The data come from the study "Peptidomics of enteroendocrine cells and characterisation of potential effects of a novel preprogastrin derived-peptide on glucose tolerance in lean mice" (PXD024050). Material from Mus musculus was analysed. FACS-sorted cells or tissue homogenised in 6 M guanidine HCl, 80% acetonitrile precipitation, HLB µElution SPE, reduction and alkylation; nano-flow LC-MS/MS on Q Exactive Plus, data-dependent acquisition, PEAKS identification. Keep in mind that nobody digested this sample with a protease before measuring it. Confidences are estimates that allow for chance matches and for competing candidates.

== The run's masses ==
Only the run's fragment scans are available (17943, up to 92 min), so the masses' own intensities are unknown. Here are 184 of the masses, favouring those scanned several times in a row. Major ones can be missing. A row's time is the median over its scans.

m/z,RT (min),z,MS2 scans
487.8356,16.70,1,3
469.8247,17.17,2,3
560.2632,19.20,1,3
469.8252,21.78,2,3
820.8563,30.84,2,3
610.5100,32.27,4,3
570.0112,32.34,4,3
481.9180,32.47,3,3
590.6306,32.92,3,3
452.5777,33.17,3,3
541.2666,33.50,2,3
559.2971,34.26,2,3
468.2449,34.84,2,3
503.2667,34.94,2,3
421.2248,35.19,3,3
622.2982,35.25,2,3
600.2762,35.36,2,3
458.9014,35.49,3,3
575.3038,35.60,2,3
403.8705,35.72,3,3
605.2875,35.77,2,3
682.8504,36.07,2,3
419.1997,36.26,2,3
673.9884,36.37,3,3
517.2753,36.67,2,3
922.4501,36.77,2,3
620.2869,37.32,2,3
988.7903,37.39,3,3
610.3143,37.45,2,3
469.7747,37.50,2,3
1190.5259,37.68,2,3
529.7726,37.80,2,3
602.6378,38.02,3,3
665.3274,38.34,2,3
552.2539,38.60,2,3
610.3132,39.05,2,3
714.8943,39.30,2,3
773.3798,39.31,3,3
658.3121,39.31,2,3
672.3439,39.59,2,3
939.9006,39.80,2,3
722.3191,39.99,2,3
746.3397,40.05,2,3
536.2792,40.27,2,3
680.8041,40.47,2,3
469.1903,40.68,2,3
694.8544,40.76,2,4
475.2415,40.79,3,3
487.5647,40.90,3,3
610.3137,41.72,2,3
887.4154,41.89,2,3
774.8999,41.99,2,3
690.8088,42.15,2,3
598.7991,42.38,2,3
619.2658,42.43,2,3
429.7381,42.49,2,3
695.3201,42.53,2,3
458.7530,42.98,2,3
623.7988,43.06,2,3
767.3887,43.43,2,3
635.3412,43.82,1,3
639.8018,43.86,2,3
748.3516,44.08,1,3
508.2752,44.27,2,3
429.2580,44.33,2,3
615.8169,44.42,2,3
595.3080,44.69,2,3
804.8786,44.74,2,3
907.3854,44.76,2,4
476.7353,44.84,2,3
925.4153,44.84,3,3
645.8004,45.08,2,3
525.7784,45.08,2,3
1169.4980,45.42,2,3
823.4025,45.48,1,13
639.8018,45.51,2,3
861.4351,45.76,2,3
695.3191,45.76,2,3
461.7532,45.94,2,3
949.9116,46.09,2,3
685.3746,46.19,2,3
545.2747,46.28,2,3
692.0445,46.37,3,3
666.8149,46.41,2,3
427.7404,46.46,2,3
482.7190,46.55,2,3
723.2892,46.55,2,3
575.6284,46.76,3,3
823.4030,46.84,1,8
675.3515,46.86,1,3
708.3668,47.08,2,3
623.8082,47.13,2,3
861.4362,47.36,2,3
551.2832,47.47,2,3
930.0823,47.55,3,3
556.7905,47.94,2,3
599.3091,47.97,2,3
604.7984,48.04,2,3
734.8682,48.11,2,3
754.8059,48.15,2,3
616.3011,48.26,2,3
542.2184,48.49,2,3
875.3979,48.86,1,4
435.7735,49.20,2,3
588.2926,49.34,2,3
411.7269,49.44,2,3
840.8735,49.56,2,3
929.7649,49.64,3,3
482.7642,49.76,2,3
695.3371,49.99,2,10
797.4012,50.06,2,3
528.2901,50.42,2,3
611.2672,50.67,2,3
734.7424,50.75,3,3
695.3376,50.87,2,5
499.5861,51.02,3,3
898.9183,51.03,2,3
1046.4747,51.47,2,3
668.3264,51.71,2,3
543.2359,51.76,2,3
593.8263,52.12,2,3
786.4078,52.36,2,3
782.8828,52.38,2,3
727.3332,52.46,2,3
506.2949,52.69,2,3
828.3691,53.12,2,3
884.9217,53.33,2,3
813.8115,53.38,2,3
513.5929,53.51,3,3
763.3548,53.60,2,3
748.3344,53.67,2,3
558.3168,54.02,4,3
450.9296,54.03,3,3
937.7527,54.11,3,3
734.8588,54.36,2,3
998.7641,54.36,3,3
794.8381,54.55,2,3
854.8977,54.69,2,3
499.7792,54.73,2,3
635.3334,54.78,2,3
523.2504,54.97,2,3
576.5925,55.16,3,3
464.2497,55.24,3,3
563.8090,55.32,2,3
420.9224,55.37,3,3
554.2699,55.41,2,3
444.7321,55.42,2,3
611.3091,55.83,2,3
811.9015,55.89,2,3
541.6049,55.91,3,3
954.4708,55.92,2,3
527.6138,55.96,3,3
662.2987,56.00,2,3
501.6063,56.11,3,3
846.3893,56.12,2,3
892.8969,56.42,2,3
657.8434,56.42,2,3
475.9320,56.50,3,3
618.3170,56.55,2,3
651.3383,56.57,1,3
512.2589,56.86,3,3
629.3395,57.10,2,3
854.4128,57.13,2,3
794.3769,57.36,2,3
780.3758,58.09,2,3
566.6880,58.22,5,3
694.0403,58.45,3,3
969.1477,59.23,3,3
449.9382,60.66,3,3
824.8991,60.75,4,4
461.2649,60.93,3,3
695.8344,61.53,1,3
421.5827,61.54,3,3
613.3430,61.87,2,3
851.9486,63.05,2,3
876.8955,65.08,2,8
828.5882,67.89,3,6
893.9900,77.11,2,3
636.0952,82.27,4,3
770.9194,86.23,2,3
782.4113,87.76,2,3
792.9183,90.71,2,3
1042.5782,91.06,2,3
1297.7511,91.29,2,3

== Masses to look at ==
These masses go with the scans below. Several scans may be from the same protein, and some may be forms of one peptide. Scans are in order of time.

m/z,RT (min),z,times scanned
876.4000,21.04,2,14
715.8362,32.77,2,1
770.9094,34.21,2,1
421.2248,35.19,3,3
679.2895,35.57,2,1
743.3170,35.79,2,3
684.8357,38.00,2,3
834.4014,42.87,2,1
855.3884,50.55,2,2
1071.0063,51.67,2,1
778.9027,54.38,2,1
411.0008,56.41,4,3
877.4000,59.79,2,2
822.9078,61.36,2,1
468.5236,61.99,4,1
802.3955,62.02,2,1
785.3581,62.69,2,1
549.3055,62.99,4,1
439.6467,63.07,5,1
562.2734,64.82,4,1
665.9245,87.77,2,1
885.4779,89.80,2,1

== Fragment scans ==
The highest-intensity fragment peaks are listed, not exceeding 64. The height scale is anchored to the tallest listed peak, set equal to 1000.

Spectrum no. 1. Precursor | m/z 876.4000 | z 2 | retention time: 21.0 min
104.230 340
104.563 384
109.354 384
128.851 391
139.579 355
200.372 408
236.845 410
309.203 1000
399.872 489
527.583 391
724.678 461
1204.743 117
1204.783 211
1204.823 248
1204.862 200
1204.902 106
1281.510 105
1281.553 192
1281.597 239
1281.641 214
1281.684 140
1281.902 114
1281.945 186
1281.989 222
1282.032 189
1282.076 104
Best candidate: none found

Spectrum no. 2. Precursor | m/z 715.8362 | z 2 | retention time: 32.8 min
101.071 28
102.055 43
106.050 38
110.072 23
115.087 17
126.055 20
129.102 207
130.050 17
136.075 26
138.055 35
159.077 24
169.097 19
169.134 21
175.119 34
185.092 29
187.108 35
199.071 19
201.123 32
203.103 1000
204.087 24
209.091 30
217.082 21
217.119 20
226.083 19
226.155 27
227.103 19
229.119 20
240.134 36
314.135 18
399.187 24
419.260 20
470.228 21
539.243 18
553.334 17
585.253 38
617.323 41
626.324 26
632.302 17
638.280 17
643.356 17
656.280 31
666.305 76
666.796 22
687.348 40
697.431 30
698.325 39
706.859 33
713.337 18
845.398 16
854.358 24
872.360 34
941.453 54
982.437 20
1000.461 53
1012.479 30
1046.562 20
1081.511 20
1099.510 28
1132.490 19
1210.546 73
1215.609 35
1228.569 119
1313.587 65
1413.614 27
Best candidate: VEKPVSDADASEPS
Assignment confidence: 0.99
Protein: Golgi reassembly-stacking protein 2 (Gorasp2, Q99JX3)
Peak annotations: {"y2+": 203.103, "b12+": 1228.569, "y13++": 666.305, "b12-H2O+": 1210.546, "y13-H2O+": 1313.587, "b9+": 941.453, "E immonium": 102.055, "y1+": 106.050, "int PVSDAD": 585.253, "int VS": 187.108, "a2+": 201.123, "b10+": 1012.479, "int EP-H2O": 209.091, "y2-H2O+": 185.092, "b11+": 1099.510, "int KP": 226.155, "int PVSD": 399.187, "int AS": 159.077, "int PVSDA": 470.228, "int SE": 217.082, "b2+": 229.119, "b11-H2O+": 1081.511, "int EP": 227.103, "int SE-H2O": 199.071, "int VS-H2O": 169.097, "y3-H2O+": 314.135, "b5+": 553.334}

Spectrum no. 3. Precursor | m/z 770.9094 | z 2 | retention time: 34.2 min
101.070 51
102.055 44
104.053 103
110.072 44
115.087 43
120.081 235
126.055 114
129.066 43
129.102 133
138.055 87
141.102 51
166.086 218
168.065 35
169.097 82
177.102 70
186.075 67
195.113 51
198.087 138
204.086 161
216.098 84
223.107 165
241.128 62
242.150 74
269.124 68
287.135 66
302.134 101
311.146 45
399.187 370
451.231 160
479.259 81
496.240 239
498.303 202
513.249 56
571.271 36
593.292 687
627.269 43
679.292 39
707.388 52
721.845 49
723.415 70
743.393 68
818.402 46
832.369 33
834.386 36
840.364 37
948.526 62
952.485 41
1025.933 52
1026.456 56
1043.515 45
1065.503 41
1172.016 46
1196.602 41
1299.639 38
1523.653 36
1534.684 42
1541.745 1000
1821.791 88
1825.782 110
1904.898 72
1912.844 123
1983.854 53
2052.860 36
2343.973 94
Best candidate: LQKQPQPQPPPPEG
Assignment confidence: 0.99
Protein: Methionine--tRNA ligase, cytoplasmic (Mars1, Q68FL6)
Peak annotations: {"y6+": 593.292, "y4+": 399.187, "y5+": 496.240, "b4+": 498.303, "int QPQP": 451.231, "y3+": 302.134, "b2+": 242.150, "b6+": 723.415, "b8+": 948.526, "Q immonium": 101.070, "y8+": 818.402, "y10+": 1043.515, "E immonium": 102.055}

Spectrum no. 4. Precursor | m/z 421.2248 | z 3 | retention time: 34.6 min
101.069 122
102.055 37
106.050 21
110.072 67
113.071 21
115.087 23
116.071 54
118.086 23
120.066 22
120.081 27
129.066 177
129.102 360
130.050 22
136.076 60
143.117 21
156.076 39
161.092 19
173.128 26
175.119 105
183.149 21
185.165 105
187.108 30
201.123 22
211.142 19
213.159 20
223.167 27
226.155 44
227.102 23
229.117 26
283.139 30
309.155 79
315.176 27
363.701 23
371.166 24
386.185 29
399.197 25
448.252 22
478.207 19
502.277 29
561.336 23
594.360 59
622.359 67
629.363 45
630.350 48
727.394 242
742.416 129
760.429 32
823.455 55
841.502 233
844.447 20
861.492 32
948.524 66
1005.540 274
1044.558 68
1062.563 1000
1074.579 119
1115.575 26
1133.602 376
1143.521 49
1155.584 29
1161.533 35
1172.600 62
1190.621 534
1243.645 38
Best candidate: AGAGGSGSRISVSR
Assignment confidence: 0.99
Protein: Keratin, type I cytoskeletal 18 (Krt18, P05784) (or a close relative)
Peak annotations: {"y11+": 1062.563, "y13+": 1190.621, "y12+": 1133.602, "y10+": 1005.540, "b2+": 129.066, "a2+": 101.069, "y1+": 175.119, "y11-H2O+": 1044.558, "y9+": 948.524, "y8+": 861.492, "int SV": 187.108, "int IS-CO": 173.128, "b10-NH3++": 399.197, "y5+": 561.336, "y4+": 448.252, "int IS": 201.123}

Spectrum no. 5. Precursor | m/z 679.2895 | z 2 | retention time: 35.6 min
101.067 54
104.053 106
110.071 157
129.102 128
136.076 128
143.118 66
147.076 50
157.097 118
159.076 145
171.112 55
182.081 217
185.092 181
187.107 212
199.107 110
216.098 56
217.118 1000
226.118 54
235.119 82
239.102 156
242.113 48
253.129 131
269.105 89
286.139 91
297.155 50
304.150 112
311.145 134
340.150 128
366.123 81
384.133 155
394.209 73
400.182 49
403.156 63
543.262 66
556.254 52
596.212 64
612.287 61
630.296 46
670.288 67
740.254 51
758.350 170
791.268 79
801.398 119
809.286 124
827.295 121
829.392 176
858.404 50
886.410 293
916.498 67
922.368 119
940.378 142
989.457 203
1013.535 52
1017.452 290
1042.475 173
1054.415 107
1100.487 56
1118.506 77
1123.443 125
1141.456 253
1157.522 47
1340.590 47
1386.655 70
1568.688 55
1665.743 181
Best candidate: HMDPDGSSINSPT
Assignment confidence: 0.99
Protein: Ribonuclease pancreatic (Rnase1, P00683)
Peak annotations: {"y2+": 217.118, "b11+": 1141.456, "H immonium": 110.071, "b3+": 384.133, "b9+": 940.378, "b11-H2O+": 1123.443, "b8-H2O+": 809.286, "b8+": 827.295, "b9-H2O+": 922.368, "y3+": 304.150, "y2-H2O+": 199.107, "b10+": 1054.415, "M immonium": 104.053, "y3-H2O+": 286.139, "b2+": 269.105, "b3-H2O+": 366.123, "p-H2O++": 670.288, "b5+": 596.212, "b7+": 740.254, "y4-H2O+": 400.182}
Apparently also in the isolation window: GSNRGASQAGMTGY [z=2] - y1+ 182.081, y2+ 239.102, y3+ 340.150, b6+ 543.262, b7+ 630.296, b8+ 758.350, b9+ 829.392, b10+ 886.410, b11+ 1017.452

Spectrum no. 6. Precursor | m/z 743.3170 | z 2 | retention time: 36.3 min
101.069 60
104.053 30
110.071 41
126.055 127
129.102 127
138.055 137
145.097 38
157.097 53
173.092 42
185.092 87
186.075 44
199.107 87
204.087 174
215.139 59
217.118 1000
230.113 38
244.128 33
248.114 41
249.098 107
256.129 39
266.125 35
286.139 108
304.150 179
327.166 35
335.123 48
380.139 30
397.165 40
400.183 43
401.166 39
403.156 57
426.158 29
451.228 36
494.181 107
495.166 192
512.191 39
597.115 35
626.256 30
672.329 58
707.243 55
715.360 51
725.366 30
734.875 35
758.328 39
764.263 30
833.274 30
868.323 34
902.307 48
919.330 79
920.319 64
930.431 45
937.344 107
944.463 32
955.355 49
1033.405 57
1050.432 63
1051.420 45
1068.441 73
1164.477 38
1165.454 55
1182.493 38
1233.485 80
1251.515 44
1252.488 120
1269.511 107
Against scan 5, the neutral mass is about 128.06 Da heavier. Shared peaks include scan 5's y2+ and y3+. Shifted by that mass: that scan's b2+ to 397.165 (b3+ here), b3+ to 512.191 (b4+ here), b7+ to 868.323 (b8+ here), b8+ to 955.355 (b9+ here), b9+ to 1068.441 (b10+ here).
Best candidate: QHMDPDGSSINSPT
Assignment confidence: 0.99
Protein: Ribonuclease pancreatic (Rnase1, P00683)
Peak annotations: {"y2+": 217.118, "b4-NH3+": 495.166, "y3+": 304.150, "b12-NH3+": 1252.488, "y3-H2O+": 286.139, "b9-H2O+": 937.344, "b2-NH3+": 249.098, "b4-H2O+": 494.181, "b12+": 1269.511, "y2-H2O+": 199.107, "int SP": 185.092, "b10+": 1068.441, "b10-H2O+": 1050.432, "a1+": 101.069, "b6-NH3+": 707.243, "b11-NH3+": 1165.454, "int SP-CO": 157.097, "b9+": 955.355, "b10-NH3+": 1051.420, "b12-H2O+": 1251.515, "y4-H2O+": 400.183, "b2-H2O+": 248.114, "H immonium": 110.071, "b3+": 397.165, "b4+": 512.191, "y4-NH3+": 401.166, "b11-H2O+": 1164.477, "b2+": 266.125, "b8+": 868.323, "M immonium": 104.053, "b3-NH3+": 380.139, "b12-H2O++": 626.256, "b7-NH3+": 764.263}

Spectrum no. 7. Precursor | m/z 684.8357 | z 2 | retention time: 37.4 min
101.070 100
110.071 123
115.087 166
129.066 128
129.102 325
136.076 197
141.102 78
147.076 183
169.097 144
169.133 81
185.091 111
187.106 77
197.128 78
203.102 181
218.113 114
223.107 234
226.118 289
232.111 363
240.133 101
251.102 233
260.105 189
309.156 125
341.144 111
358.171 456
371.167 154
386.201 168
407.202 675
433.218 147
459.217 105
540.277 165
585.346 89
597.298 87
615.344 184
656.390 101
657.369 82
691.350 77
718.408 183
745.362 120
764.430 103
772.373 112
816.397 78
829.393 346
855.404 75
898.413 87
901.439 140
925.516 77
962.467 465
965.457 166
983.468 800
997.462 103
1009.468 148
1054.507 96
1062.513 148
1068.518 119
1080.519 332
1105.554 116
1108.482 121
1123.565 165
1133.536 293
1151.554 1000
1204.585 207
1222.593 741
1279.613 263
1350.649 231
Best candidate: SYRPGPGGGPGPAAGA
Assignment confidence: 0.99
Protein: Programmed cell death protein 6 (Pdcd6, P12815)
Peak annotations: {"b13+": 1151.554, "b11+": 983.468, "b14+": 1222.593, "b3+": 407.202, "y13+": 962.467, "b9+": 829.393, "b12+": 1080.519, "b13-H2O+": 1133.536, "int GPA": 226.118, "b15+": 1279.613, "a2+": 223.107, "b2+": 251.102, "b14-H2O+": 1204.585, "Y immonium": 136.076, "y2+": 147.076, "y5+": 386.201, "b11-H2O+": 965.457, "y7+": 540.277, "a13+": 1123.565, "b12-H2O+": 1062.513, "int PA": 169.097, "y2-H2O+": 129.066, "int PGPG": 309.156, "y3+": 218.113, "b8+": 772.373, "int PAA": 240.133, "y8+": 597.298, "int PA-CO": 141.102}

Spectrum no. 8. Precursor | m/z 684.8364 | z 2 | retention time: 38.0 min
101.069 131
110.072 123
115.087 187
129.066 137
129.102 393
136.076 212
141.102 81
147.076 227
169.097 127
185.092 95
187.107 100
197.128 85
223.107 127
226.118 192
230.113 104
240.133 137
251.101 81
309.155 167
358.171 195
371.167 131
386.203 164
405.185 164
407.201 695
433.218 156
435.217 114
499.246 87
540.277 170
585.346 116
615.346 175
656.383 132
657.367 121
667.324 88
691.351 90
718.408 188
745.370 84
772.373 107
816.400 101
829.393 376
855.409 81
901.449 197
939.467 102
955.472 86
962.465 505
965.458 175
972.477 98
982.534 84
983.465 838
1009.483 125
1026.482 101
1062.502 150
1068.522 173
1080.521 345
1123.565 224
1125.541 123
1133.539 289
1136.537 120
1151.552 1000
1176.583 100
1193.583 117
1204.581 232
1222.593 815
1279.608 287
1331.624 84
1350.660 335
Same precursor as scan 7. Recurring here: scan 7's b12+, b13+, b14+, b15+, y2+, y5+, y7+ and y13+.
Best candidate: SYRPGPGGGPGPAAGA
Assignment confidence: 0.99
Protein: Programmed cell death protein 6 (Pdcd6, P12815)
Peak annotations: {"b13+": 1151.552, "b11+": 983.465, "b14+": 1222.593, "b3+": 407.201, "y13+": 962.465, "b9+": 829.393, "b12+": 1080.521, "b13-H2O+": 1133.539, "b15+": 1279.608, "b14-H2O+": 1204.581, "y2+": 147.076, "a13+": 1123.565, "Y immonium": 136.076, "int GPA": 226.118, "b11-H2O+": 965.458, "y7+": 540.277, "int PGPG": 309.155, "y5+": 386.203, "b12-H2O+": 1062.502, "y2-H2O+": 129.066, "int PAA": 240.133, "a2+": 223.107, "int PA": 169.097, "b8+": 772.373, "a11+": 955.472, "b2+": 251.101, "int PA-CO": 141.102}

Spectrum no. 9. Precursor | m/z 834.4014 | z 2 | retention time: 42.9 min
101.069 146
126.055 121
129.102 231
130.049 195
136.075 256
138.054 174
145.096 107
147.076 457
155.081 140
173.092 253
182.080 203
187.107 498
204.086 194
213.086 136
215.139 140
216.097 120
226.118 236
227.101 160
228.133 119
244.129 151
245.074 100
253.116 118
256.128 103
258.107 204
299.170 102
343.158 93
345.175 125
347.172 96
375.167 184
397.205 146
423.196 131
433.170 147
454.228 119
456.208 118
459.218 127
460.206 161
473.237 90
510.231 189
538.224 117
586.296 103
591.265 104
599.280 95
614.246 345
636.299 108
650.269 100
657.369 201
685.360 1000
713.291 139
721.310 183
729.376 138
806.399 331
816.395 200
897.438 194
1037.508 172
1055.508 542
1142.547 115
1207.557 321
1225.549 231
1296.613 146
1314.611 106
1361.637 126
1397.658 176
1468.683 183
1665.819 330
Best candidate: SVDRQVPDSASTATAY
Assignment confidence: 0.99
Protein: Intestinal-type alkaline phosphatase (Iap, P24822)
Peak annotations: {"b6+": 685.360, "b10+": 1055.508, "b2+": 187.107, "Y immonium": 136.075, "int ATA-H2O": 226.118, "y1+": 182.080, "a6+": 657.369, "b8+": 897.438, "b14-H2O+": 1397.658, "int ATA": 244.129, "Q immonium": 101.069, "b13-H2O+": 1296.613, "int TATA": 345.175, "y2+": 253.116, "b11+": 1142.547, "b5+": 586.296}

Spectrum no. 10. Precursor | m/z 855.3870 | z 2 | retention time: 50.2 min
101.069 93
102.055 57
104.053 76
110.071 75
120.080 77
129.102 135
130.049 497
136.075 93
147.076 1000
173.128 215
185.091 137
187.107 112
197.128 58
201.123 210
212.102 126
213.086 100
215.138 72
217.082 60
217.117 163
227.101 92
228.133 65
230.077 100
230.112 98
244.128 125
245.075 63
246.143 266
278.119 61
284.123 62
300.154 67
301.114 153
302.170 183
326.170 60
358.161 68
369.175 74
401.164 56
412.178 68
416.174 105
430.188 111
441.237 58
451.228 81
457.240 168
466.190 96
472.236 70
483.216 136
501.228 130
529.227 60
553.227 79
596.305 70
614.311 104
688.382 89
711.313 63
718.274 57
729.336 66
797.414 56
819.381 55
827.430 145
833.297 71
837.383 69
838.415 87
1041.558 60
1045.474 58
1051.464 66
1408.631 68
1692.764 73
Best candidate: SLNDALDSSNSMQTVQ
Assignment confidence: 0.90
Protein: Keratin, type I cytoskeletal 18 (Krt18, P05784) (or a close relative)
Peak annotations: {"y1+": 147.076, "y1-NH3+": 130.049, "y2+": 246.143, "a2+": 173.128, "b2+": 201.123, "y4-H2O+": 457.240, "int NDA": 301.114, "b5-H2O+": 483.216, "b5+": 501.228, "int QT-H2O": 212.102, "b4+": 430.188, "b6+": 614.311, "int ND": 230.077, "int QT": 230.112, "Q immonium": 101.069, "M immonium": 104.053, "b6-H2O+": 596.305, "b4-H2O+": 412.178, "int DAL": 300.154, "b7+": 729.336, "y2-H2O+": 228.133}

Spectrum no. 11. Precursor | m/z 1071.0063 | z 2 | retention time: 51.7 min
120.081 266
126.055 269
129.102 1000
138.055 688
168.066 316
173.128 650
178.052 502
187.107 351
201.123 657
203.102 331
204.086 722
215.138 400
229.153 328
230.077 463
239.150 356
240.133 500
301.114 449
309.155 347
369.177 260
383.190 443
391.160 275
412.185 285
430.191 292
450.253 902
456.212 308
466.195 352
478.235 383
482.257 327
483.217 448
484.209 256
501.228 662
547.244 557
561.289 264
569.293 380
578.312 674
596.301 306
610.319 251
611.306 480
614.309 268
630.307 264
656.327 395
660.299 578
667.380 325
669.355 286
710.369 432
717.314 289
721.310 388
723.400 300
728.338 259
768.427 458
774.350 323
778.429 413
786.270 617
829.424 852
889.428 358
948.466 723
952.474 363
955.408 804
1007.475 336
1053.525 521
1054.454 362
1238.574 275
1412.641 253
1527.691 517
Compared with scan 10, this peptide measures about 431.24 Da heavier. Shared peaks include scan 10's b2+, b4+, b5+ and b6+. Shifted by that mass: scan 10's y1+ to 578.312 (y5+ here).
Best candidate: SLNDALDSSNSMQTVQKTTT
Assignment confidence: 0.90
Protein: Keratin, type I cytoskeletal 18 (Krt18, P05784) (or a close relative)
Peak annotations: {"y4+": 450.253, "y5+": 578.312, "b5+": 501.228, "b2+": 201.123, "a2+": 173.128, "y14+": 1527.691, "int NDA": 301.114, "b5-H2O+": 483.217, "y7+": 778.429, "y2-H2O+": 203.102, "b6-H2O+": 596.301, "b4+": 430.191, "b4-H2O+": 412.185, "b6+": 614.309, "y5-NH3+": 561.289}

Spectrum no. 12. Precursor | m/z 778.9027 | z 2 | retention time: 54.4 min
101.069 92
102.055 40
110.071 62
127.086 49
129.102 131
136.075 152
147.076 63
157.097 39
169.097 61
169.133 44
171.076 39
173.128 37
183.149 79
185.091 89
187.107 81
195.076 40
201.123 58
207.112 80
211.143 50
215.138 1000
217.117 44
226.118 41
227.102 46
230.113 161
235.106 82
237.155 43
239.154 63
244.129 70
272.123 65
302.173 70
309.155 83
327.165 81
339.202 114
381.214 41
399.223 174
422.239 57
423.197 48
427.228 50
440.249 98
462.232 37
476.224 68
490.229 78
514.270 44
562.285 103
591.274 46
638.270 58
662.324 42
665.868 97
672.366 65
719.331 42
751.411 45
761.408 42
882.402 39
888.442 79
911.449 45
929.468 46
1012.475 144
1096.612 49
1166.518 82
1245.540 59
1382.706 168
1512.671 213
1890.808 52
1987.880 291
Best candidate: TQPIQTPTQYPSPV
Assignment confidence: 0.99
Protein: La-related protein 4 (Larp4, Q8BWW4)
Peak annotations: {"y2+": 215.138, "y4+": 399.223, "b2+": 230.113, "Y immonium": 136.075, "int QPI": 339.202, "y5+": 562.285, "b4+": 440.249, "Q immonium": 101.069, "b3-H2O+": 309.155, "b3+": 327.165, "y8+": 888.442, "int PTQY": 490.229, "y3+": 302.173, "b4-H2O+": 422.239, "y4-H2O+": 381.214}

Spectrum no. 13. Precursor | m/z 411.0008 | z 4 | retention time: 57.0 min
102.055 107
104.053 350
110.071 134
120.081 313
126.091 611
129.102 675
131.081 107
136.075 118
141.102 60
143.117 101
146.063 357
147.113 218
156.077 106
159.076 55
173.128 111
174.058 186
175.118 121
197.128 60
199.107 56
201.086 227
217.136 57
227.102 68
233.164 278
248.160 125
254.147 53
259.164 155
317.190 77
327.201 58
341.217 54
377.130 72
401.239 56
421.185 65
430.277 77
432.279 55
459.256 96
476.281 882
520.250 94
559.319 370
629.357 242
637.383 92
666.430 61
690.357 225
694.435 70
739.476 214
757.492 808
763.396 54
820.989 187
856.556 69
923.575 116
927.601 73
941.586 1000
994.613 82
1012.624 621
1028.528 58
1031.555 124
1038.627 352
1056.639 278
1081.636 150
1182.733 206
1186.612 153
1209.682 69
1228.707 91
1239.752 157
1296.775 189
Best candidate: KKDSIQAGVKRVSKP
Assignment confidence: 0.60
Protein: G-protein coupled receptor-associated sorting protein 1 (Gprasp1, Q5U4C1), if the peptide is right
Peak annotations: {"y9+": 941.586, "b2++": 129.102, "y11+": 1182.733, "p++": 820.989, "y9-H2O+": 923.575, "b4+": 459.256}

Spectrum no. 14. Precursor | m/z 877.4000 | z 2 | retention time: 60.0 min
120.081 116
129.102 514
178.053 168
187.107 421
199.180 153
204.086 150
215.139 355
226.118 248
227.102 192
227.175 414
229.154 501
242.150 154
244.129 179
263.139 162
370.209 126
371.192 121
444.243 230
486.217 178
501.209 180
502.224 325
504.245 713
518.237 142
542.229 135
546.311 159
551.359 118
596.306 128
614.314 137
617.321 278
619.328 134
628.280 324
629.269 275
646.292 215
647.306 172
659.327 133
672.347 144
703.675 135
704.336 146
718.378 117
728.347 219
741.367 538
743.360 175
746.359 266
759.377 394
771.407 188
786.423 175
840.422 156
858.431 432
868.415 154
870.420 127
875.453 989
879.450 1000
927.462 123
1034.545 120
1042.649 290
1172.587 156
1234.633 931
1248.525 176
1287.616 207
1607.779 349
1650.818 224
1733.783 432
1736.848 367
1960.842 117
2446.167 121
Best candidate: no confident match

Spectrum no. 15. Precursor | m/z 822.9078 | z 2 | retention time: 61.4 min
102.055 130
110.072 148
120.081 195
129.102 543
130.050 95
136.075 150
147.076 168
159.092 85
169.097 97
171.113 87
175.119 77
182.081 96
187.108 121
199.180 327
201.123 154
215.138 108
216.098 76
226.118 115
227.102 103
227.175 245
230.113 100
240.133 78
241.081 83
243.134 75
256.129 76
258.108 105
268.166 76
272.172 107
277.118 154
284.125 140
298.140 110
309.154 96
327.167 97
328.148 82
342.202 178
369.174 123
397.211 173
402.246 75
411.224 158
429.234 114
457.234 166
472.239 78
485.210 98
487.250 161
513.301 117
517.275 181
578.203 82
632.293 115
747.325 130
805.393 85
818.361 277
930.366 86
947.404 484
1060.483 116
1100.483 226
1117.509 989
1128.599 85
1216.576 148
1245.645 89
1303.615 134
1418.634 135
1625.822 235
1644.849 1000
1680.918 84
Best candidate: ILDSVGIEADDDRLN
Assignment confidence: 0.99
Protein: Large ribosomal subunit protein P2 (Rplp2, P99027)
Peak annotations: {"y10+": 1117.509, "y8+": 947.404, "a2+": 199.180, "y7+": 818.361, "b2+": 227.175, "y10-NH3+": 1100.483, "y4+": 517.275, "b3+": 342.202, "b4-H2O+": 411.224, "y11+": 1216.576, "y13+": 1418.634, "y12+": 1303.615, "y6+": 747.325, "E immonium": 102.055, "y9+": 1060.483, "y5+": 632.293, "b4+": 429.234, "y3+": 402.246}

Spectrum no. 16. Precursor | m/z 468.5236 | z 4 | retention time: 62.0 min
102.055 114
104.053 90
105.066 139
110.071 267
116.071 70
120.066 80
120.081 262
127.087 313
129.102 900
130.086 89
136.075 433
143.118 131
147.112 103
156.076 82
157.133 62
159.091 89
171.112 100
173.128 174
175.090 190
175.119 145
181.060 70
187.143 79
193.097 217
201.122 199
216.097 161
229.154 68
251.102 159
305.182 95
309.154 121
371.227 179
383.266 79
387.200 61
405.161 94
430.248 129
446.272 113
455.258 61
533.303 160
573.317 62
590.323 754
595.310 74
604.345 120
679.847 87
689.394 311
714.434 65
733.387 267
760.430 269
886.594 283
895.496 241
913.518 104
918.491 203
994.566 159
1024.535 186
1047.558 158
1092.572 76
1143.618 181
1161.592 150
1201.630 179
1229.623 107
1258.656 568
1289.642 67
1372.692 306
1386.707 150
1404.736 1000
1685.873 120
Best candidate: SQGKVLQATVVAVGSGGKGK
Assignment confidence: 0.90
Protein: 10 kDa heat shock protein, mitochondrial (Hspe1, Q64433)
Peak annotations: {"y1-H2O+": 129.102, "y7+": 590.323, "y8+": 689.394, "y9+": 760.430, "b9-H2O+": 895.496, "int ATVV": 371.227, "b2+": 216.097, "y6+": 533.303, "b10-H2O+": 994.566, "y10++": 430.248, "y5+": 446.272, "b9+": 913.518, "y1+": 147.112, "y1-NH3+": 130.086}

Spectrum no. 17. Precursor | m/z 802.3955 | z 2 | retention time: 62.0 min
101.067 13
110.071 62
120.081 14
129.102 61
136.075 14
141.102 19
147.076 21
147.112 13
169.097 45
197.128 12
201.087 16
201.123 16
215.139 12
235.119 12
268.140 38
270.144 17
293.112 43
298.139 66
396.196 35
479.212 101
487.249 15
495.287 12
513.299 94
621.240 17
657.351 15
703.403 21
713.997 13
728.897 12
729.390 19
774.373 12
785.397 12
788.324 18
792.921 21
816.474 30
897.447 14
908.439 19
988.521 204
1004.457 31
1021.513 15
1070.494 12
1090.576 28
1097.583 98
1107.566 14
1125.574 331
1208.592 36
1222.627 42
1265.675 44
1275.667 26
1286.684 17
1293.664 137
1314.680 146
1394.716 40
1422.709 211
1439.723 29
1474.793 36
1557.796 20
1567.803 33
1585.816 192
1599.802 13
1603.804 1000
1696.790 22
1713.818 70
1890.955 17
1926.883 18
Best candidate: (pyro)-QRQPPLLGDHPAEY
Assignment confidence: 0.99
Protein: Heterogeneous nuclear ribonucleoprotein L (Hnrnpl, Q8R081)
Peak annotations: {"b10+": 1125.574, "b13+": 1422.709, "b9+": 988.521, "b12+": 1293.664, "y4+": 479.212, "a10+": 1097.583, "int PAE": 298.139, "H immonium": 110.071, "a12+": 1265.675, "y2-H2O+": 293.112, "b11+": 1222.627, "a13+": 1394.716, "b2+": 268.140, "y11+": 1208.592, "b3+": 396.196, "b7+": 816.474, "b12-H2O+": 1275.667, "y7+": 788.324, "b10-H2O+": 1107.566, "Y immonium": 136.075}

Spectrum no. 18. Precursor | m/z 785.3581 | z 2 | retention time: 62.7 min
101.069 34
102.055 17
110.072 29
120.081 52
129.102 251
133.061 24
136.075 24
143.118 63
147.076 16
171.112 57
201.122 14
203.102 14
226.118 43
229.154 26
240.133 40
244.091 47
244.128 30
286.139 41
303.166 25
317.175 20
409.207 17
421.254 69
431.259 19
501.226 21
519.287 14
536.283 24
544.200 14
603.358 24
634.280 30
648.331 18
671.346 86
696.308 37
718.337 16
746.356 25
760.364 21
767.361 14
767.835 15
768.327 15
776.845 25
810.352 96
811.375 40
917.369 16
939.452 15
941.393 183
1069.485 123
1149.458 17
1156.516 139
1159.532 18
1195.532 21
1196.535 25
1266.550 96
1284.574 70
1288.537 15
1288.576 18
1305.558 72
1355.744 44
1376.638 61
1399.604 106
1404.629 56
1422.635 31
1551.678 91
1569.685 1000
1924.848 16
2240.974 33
Best candidate: GLDQSKMNC(cam)DRVF
Assignment confidence: 0.99
Protein: Heterogeneous nuclear ribonucleoprotein L (Hnrnpl, Q8R081)
Peak annotations: {"y7+": 941.393, "y9+": 1156.516, "y8+": 1069.485, "y11+": 1399.604, "y6+": 810.352, "b11+": 1305.558, "y10+": 1284.574, "y3+": 421.254, "a2+": 143.118, "a12+": 1376.638, "b2+": 171.112, "b12+": 1404.629, "F immonium": 120.081, "b3+": 286.139, "y5+": 696.308, "Q immonium": 101.069, "y10-NH3++": 634.280, "p-NH3++": 776.845, "y4+": 536.283, "b7+": 760.364, "b5+": 501.226, "b10+": 1149.458, "b11-NH3+": 1288.537}

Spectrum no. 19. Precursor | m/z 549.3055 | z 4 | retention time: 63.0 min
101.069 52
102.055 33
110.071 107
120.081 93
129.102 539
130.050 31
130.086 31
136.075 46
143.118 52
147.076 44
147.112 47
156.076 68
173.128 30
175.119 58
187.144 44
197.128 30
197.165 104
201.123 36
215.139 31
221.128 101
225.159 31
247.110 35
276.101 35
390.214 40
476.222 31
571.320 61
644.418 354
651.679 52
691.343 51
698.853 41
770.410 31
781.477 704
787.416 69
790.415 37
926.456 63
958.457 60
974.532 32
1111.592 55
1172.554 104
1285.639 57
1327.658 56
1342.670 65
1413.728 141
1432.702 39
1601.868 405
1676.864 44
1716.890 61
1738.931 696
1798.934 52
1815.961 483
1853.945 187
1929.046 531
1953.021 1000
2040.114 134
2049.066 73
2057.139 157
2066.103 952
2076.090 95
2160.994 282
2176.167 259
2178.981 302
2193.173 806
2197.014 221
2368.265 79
Best candidate: KIVDGRVVSETNDTRVLRH
Assignment confidence: 0.90
Protein: Keratin, type I cytoskeletal 18 (Krt18, P05784) (or a close relative)
Peak annotations: {"y17+": 1953.021, "y18+": 2066.103, "y6+": 781.477, "y15+": 1738.931, "y16+": 1853.945, "b13+": 1413.728, "H immonium": 110.071, "y18-NH3+": 2049.066, "y1+": 156.076, "y11+": 1327.658, "y9+": 1111.592, "y17+++": 651.679, "b13-NH3++": 698.853, "E immonium": 102.055, "b2-NH3+": 225.159}

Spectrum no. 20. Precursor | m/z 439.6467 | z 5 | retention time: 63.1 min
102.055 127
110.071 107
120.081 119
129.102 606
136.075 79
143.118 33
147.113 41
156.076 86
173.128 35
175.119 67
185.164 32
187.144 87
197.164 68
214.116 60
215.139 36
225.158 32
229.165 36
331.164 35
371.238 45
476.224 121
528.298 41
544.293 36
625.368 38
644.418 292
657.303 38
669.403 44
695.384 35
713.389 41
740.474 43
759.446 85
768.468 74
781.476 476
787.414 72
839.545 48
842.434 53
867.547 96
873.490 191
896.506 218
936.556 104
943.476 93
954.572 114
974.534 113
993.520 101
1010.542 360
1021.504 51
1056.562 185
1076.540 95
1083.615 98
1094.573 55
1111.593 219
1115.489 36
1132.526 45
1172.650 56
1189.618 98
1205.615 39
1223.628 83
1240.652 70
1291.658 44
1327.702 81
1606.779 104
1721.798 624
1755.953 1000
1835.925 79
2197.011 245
The same neutral mass as scan 19, in a different charge state and at about the same time. The peaks in common include that scan's y1+, y6+ and y9+.
Best candidate: KIVDGRVVSETNDTRVLRH
Assignment confidence: 0.99
Protein: Keratin, type I cytoskeletal 18 (Krt18, P05784) (or a close relative)
Peak annotations: {"y6+": 781.476, "y8+": 1010.542, "y9+": 1111.593, "y7+": 896.506, "E immonium": 102.055, "b9+": 954.572, "H immonium": 110.071, "b9-H2O+": 936.556, "y8-NH3+": 993.520, "b10+": 1083.615, "b8+": 867.547, "y1+": 156.076, "b7+": 768.468, "y9-NH3+": 1094.573, "a8+": 839.545, "b6+": 669.403, "a7+": 740.474, "b2-NH3+": 225.158}
Apparently also in the isolation window: GRFDDRGRGDYDGIGGRGDR [z=5] - y1+ 175.119, b4+ 476.224, y8+ 787.414, b10+ 1132.526, y15+ 1606.779, y16+ 1721.798

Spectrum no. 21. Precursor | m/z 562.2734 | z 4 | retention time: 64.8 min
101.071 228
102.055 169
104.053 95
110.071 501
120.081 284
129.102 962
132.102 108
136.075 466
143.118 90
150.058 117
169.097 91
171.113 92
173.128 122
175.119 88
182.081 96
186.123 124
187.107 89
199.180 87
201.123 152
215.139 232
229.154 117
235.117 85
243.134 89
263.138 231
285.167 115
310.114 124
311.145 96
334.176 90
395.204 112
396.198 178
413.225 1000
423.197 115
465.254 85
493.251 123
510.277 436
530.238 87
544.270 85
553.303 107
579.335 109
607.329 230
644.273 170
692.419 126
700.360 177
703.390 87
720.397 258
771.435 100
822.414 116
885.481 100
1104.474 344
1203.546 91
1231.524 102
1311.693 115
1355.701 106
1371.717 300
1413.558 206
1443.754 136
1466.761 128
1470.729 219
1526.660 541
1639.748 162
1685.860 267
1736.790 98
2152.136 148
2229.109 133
Best candidate: QRQPPLLGDHPAEYGGPHGGY
Assignment confidence: 0.99
Protein: Heterogeneous nuclear ribonucleoprotein L (Hnrnpl, Q8R081)
Peak annotations: {"b3+": 413.225, "y15+": 1526.660, "H immonium": 110.071, "Y immonium": 136.075, "b4+": 510.277, "y11+": 1104.474, "b5+": 607.329, "a1+": 101.071, "b3-NH3+": 396.198, "y7+": 644.273, "E immonium": 102.055, "y16+": 1639.748, "int GDH": 310.114, "b4-NH3+": 493.251, "int LGDH": 423.197, "b2+": 285.167, "a5+": 579.335, "y17+": 1736.790, "y1+": 182.081, "int LG": 171.113, "int PA": 169.097, "int LG-CO": 143.118, "b6-NH3+": 703.390, "y5+": 530.238, "int HP": 235.117}

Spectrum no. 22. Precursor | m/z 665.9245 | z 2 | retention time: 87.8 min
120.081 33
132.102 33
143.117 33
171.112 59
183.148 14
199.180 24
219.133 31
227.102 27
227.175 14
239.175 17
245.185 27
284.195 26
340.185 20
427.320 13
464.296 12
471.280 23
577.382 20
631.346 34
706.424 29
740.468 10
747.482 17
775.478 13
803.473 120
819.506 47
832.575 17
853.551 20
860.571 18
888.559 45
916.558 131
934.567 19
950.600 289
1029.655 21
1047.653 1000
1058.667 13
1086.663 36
Best candidate: GLLPPLRIPELL
Assignment confidence: 0.99
Protein: RNA-binding protein 42 (Rbm42, Q91V81)
Peak annotations: {"y9+": 1047.653, "y8+": 950.600, "b2+": 171.112, "b10+": 1086.663, "y1+": 132.102, "a2+": 143.117, "int PLRIPE": 706.424, "y2+": 245.185, "int PE": 227.102, "b3+": 284.195, "y4+": 471.280, "y7+": 853.551, "int IPE": 340.185, "int PPLRI": 577.382, "b8+": 860.571, "a8+": 832.575, "b7+": 747.482, "y2-H2O+": 227.175, "a10+": 1058.667, "int PPLR": 464.296, "y6+": 740.468}

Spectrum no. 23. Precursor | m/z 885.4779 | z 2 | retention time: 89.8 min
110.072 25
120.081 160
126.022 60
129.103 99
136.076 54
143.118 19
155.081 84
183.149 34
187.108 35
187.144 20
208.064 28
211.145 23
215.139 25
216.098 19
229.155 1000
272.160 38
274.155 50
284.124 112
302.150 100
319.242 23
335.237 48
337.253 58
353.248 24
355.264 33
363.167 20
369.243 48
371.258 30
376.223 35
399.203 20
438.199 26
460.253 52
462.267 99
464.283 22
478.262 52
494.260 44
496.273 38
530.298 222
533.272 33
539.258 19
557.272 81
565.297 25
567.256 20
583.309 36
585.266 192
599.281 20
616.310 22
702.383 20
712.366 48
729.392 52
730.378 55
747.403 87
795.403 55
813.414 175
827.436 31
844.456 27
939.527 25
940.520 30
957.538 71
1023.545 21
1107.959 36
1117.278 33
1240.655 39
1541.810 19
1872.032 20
Best candidate: TLGITNFPIPGEPGFPL
Assignment confidence: 0.99
Protein: Actin-related protein 2/3 complex subunit 3 (Arpc3, Q9JM76)
Peak annotations: {"y2+": 229.155, "y5+": 530.298, "int PGEPGF": 585.266, "y8+": 813.414, "F immonium": 120.081, "int PGE": 284.124, "int PGF": 302.150, "b7+": 747.403, "int PG": 155.081, "b9+": 957.538, "y8-H2O+": 795.403, "b7-NH3+": 730.378, "b7-H2O+": 729.392, "int PIPGE": 494.260, "b12+": 1240.655, "b3+": 272.160, "b6-NH3+": 583.309, "y3+": 376.223, "b8-NH3+": 827.436, "b9-NH3+": 940.520, "b8+": 844.456, "int PGEPG": 438.199, "b9-H2O+": 939.527, "b2+": 215.139, "y2-H2O+": 211.145, "y10+": 1023.545, "int TNF": 363.167, "int PGFP": 399.203, "a2+": 187.144, "b15+": 1541.810, "int TN": 216.098}

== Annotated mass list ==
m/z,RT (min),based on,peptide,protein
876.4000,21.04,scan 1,unassigned,-
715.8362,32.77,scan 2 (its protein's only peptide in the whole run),VEKPVSDADASEPS,Gorasp2 (rests on one peptide)
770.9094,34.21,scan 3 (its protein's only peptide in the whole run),LQKQPQPQPPPPEG,Mars1 (rests on one peptide)
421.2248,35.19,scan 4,AGAGGSGSRISVSR,Krt18 (or a close relative)
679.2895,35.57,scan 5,HMDPDGSSINSPT,Rnase1
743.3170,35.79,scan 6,QHMDPDGSSINSPT,Rnase1
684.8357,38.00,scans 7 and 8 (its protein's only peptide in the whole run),SYRPGPGGGPGPAAGA,Pdcd6 (rests on one peptide)
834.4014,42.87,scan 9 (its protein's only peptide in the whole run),SVDRQVPDSASTATAY,Iap (rests on one peptide)
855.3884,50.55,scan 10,SLNDALDSSNSMQTVQ,Krt18 (or a close relative)
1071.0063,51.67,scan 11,SLNDALDSSNSMQTVQKTTT,Krt18 (or a close relative)
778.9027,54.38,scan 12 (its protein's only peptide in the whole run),TQPIQTPTQYPSPV,Larp4 (rests on one peptide)
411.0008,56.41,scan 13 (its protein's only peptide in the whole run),KKDSIQAGVKRVSKP (uncertain),"Gprasp1, if the peptide is right (rests on one peptide)"
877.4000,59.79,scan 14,unassigned,-
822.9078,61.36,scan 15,ILDSVGIEADDDRLN,Rplp2
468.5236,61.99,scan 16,SQGKVLQATVVAVGSGGKGK,Hspe1
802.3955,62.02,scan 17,(pyro)-QRQPPLLGDHPAEY,Hnrnpl
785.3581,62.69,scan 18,GLDQSKMNC(cam)DRVF,Hnrnpl
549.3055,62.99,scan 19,KIVDGRVVSETNDTRVLRH,Krt18 (or a close relative)
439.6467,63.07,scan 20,KIVDGRVVSETNDTRVLRH,Krt18 (or a close relative)
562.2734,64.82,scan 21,QRQPPLLGDHPAEYGGPHGGY,Hnrnpl
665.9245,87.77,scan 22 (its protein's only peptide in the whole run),GLLPPLRIPELL,Rbm42 (rests on one peptide)
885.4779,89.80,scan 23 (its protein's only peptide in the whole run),TLGITNFPIPGEPGFPL,Arpc3 (rests on one peptide)

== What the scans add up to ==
- Scans 4, 10, 11, 19 and 20: 4 peptides of Keratin, type I cytoskeletal 18 (Krt18, P05784). These scans cover residues 38-51, 384-403 and 405-423 of its 423 residues.
- Scans 5 and 6: 2 peptides of Ribonuclease pancreatic (Rnase1, P00683). These scans cover residues 36-49 of its 149 residues.
- Scans 17, 18 and 21: 3 peptides of Heterogeneous nuclear ribonucleoprotein L (Hnrnpl, Q8R081). These scans cover residues 301-321 and 385-397 of its 586 residues.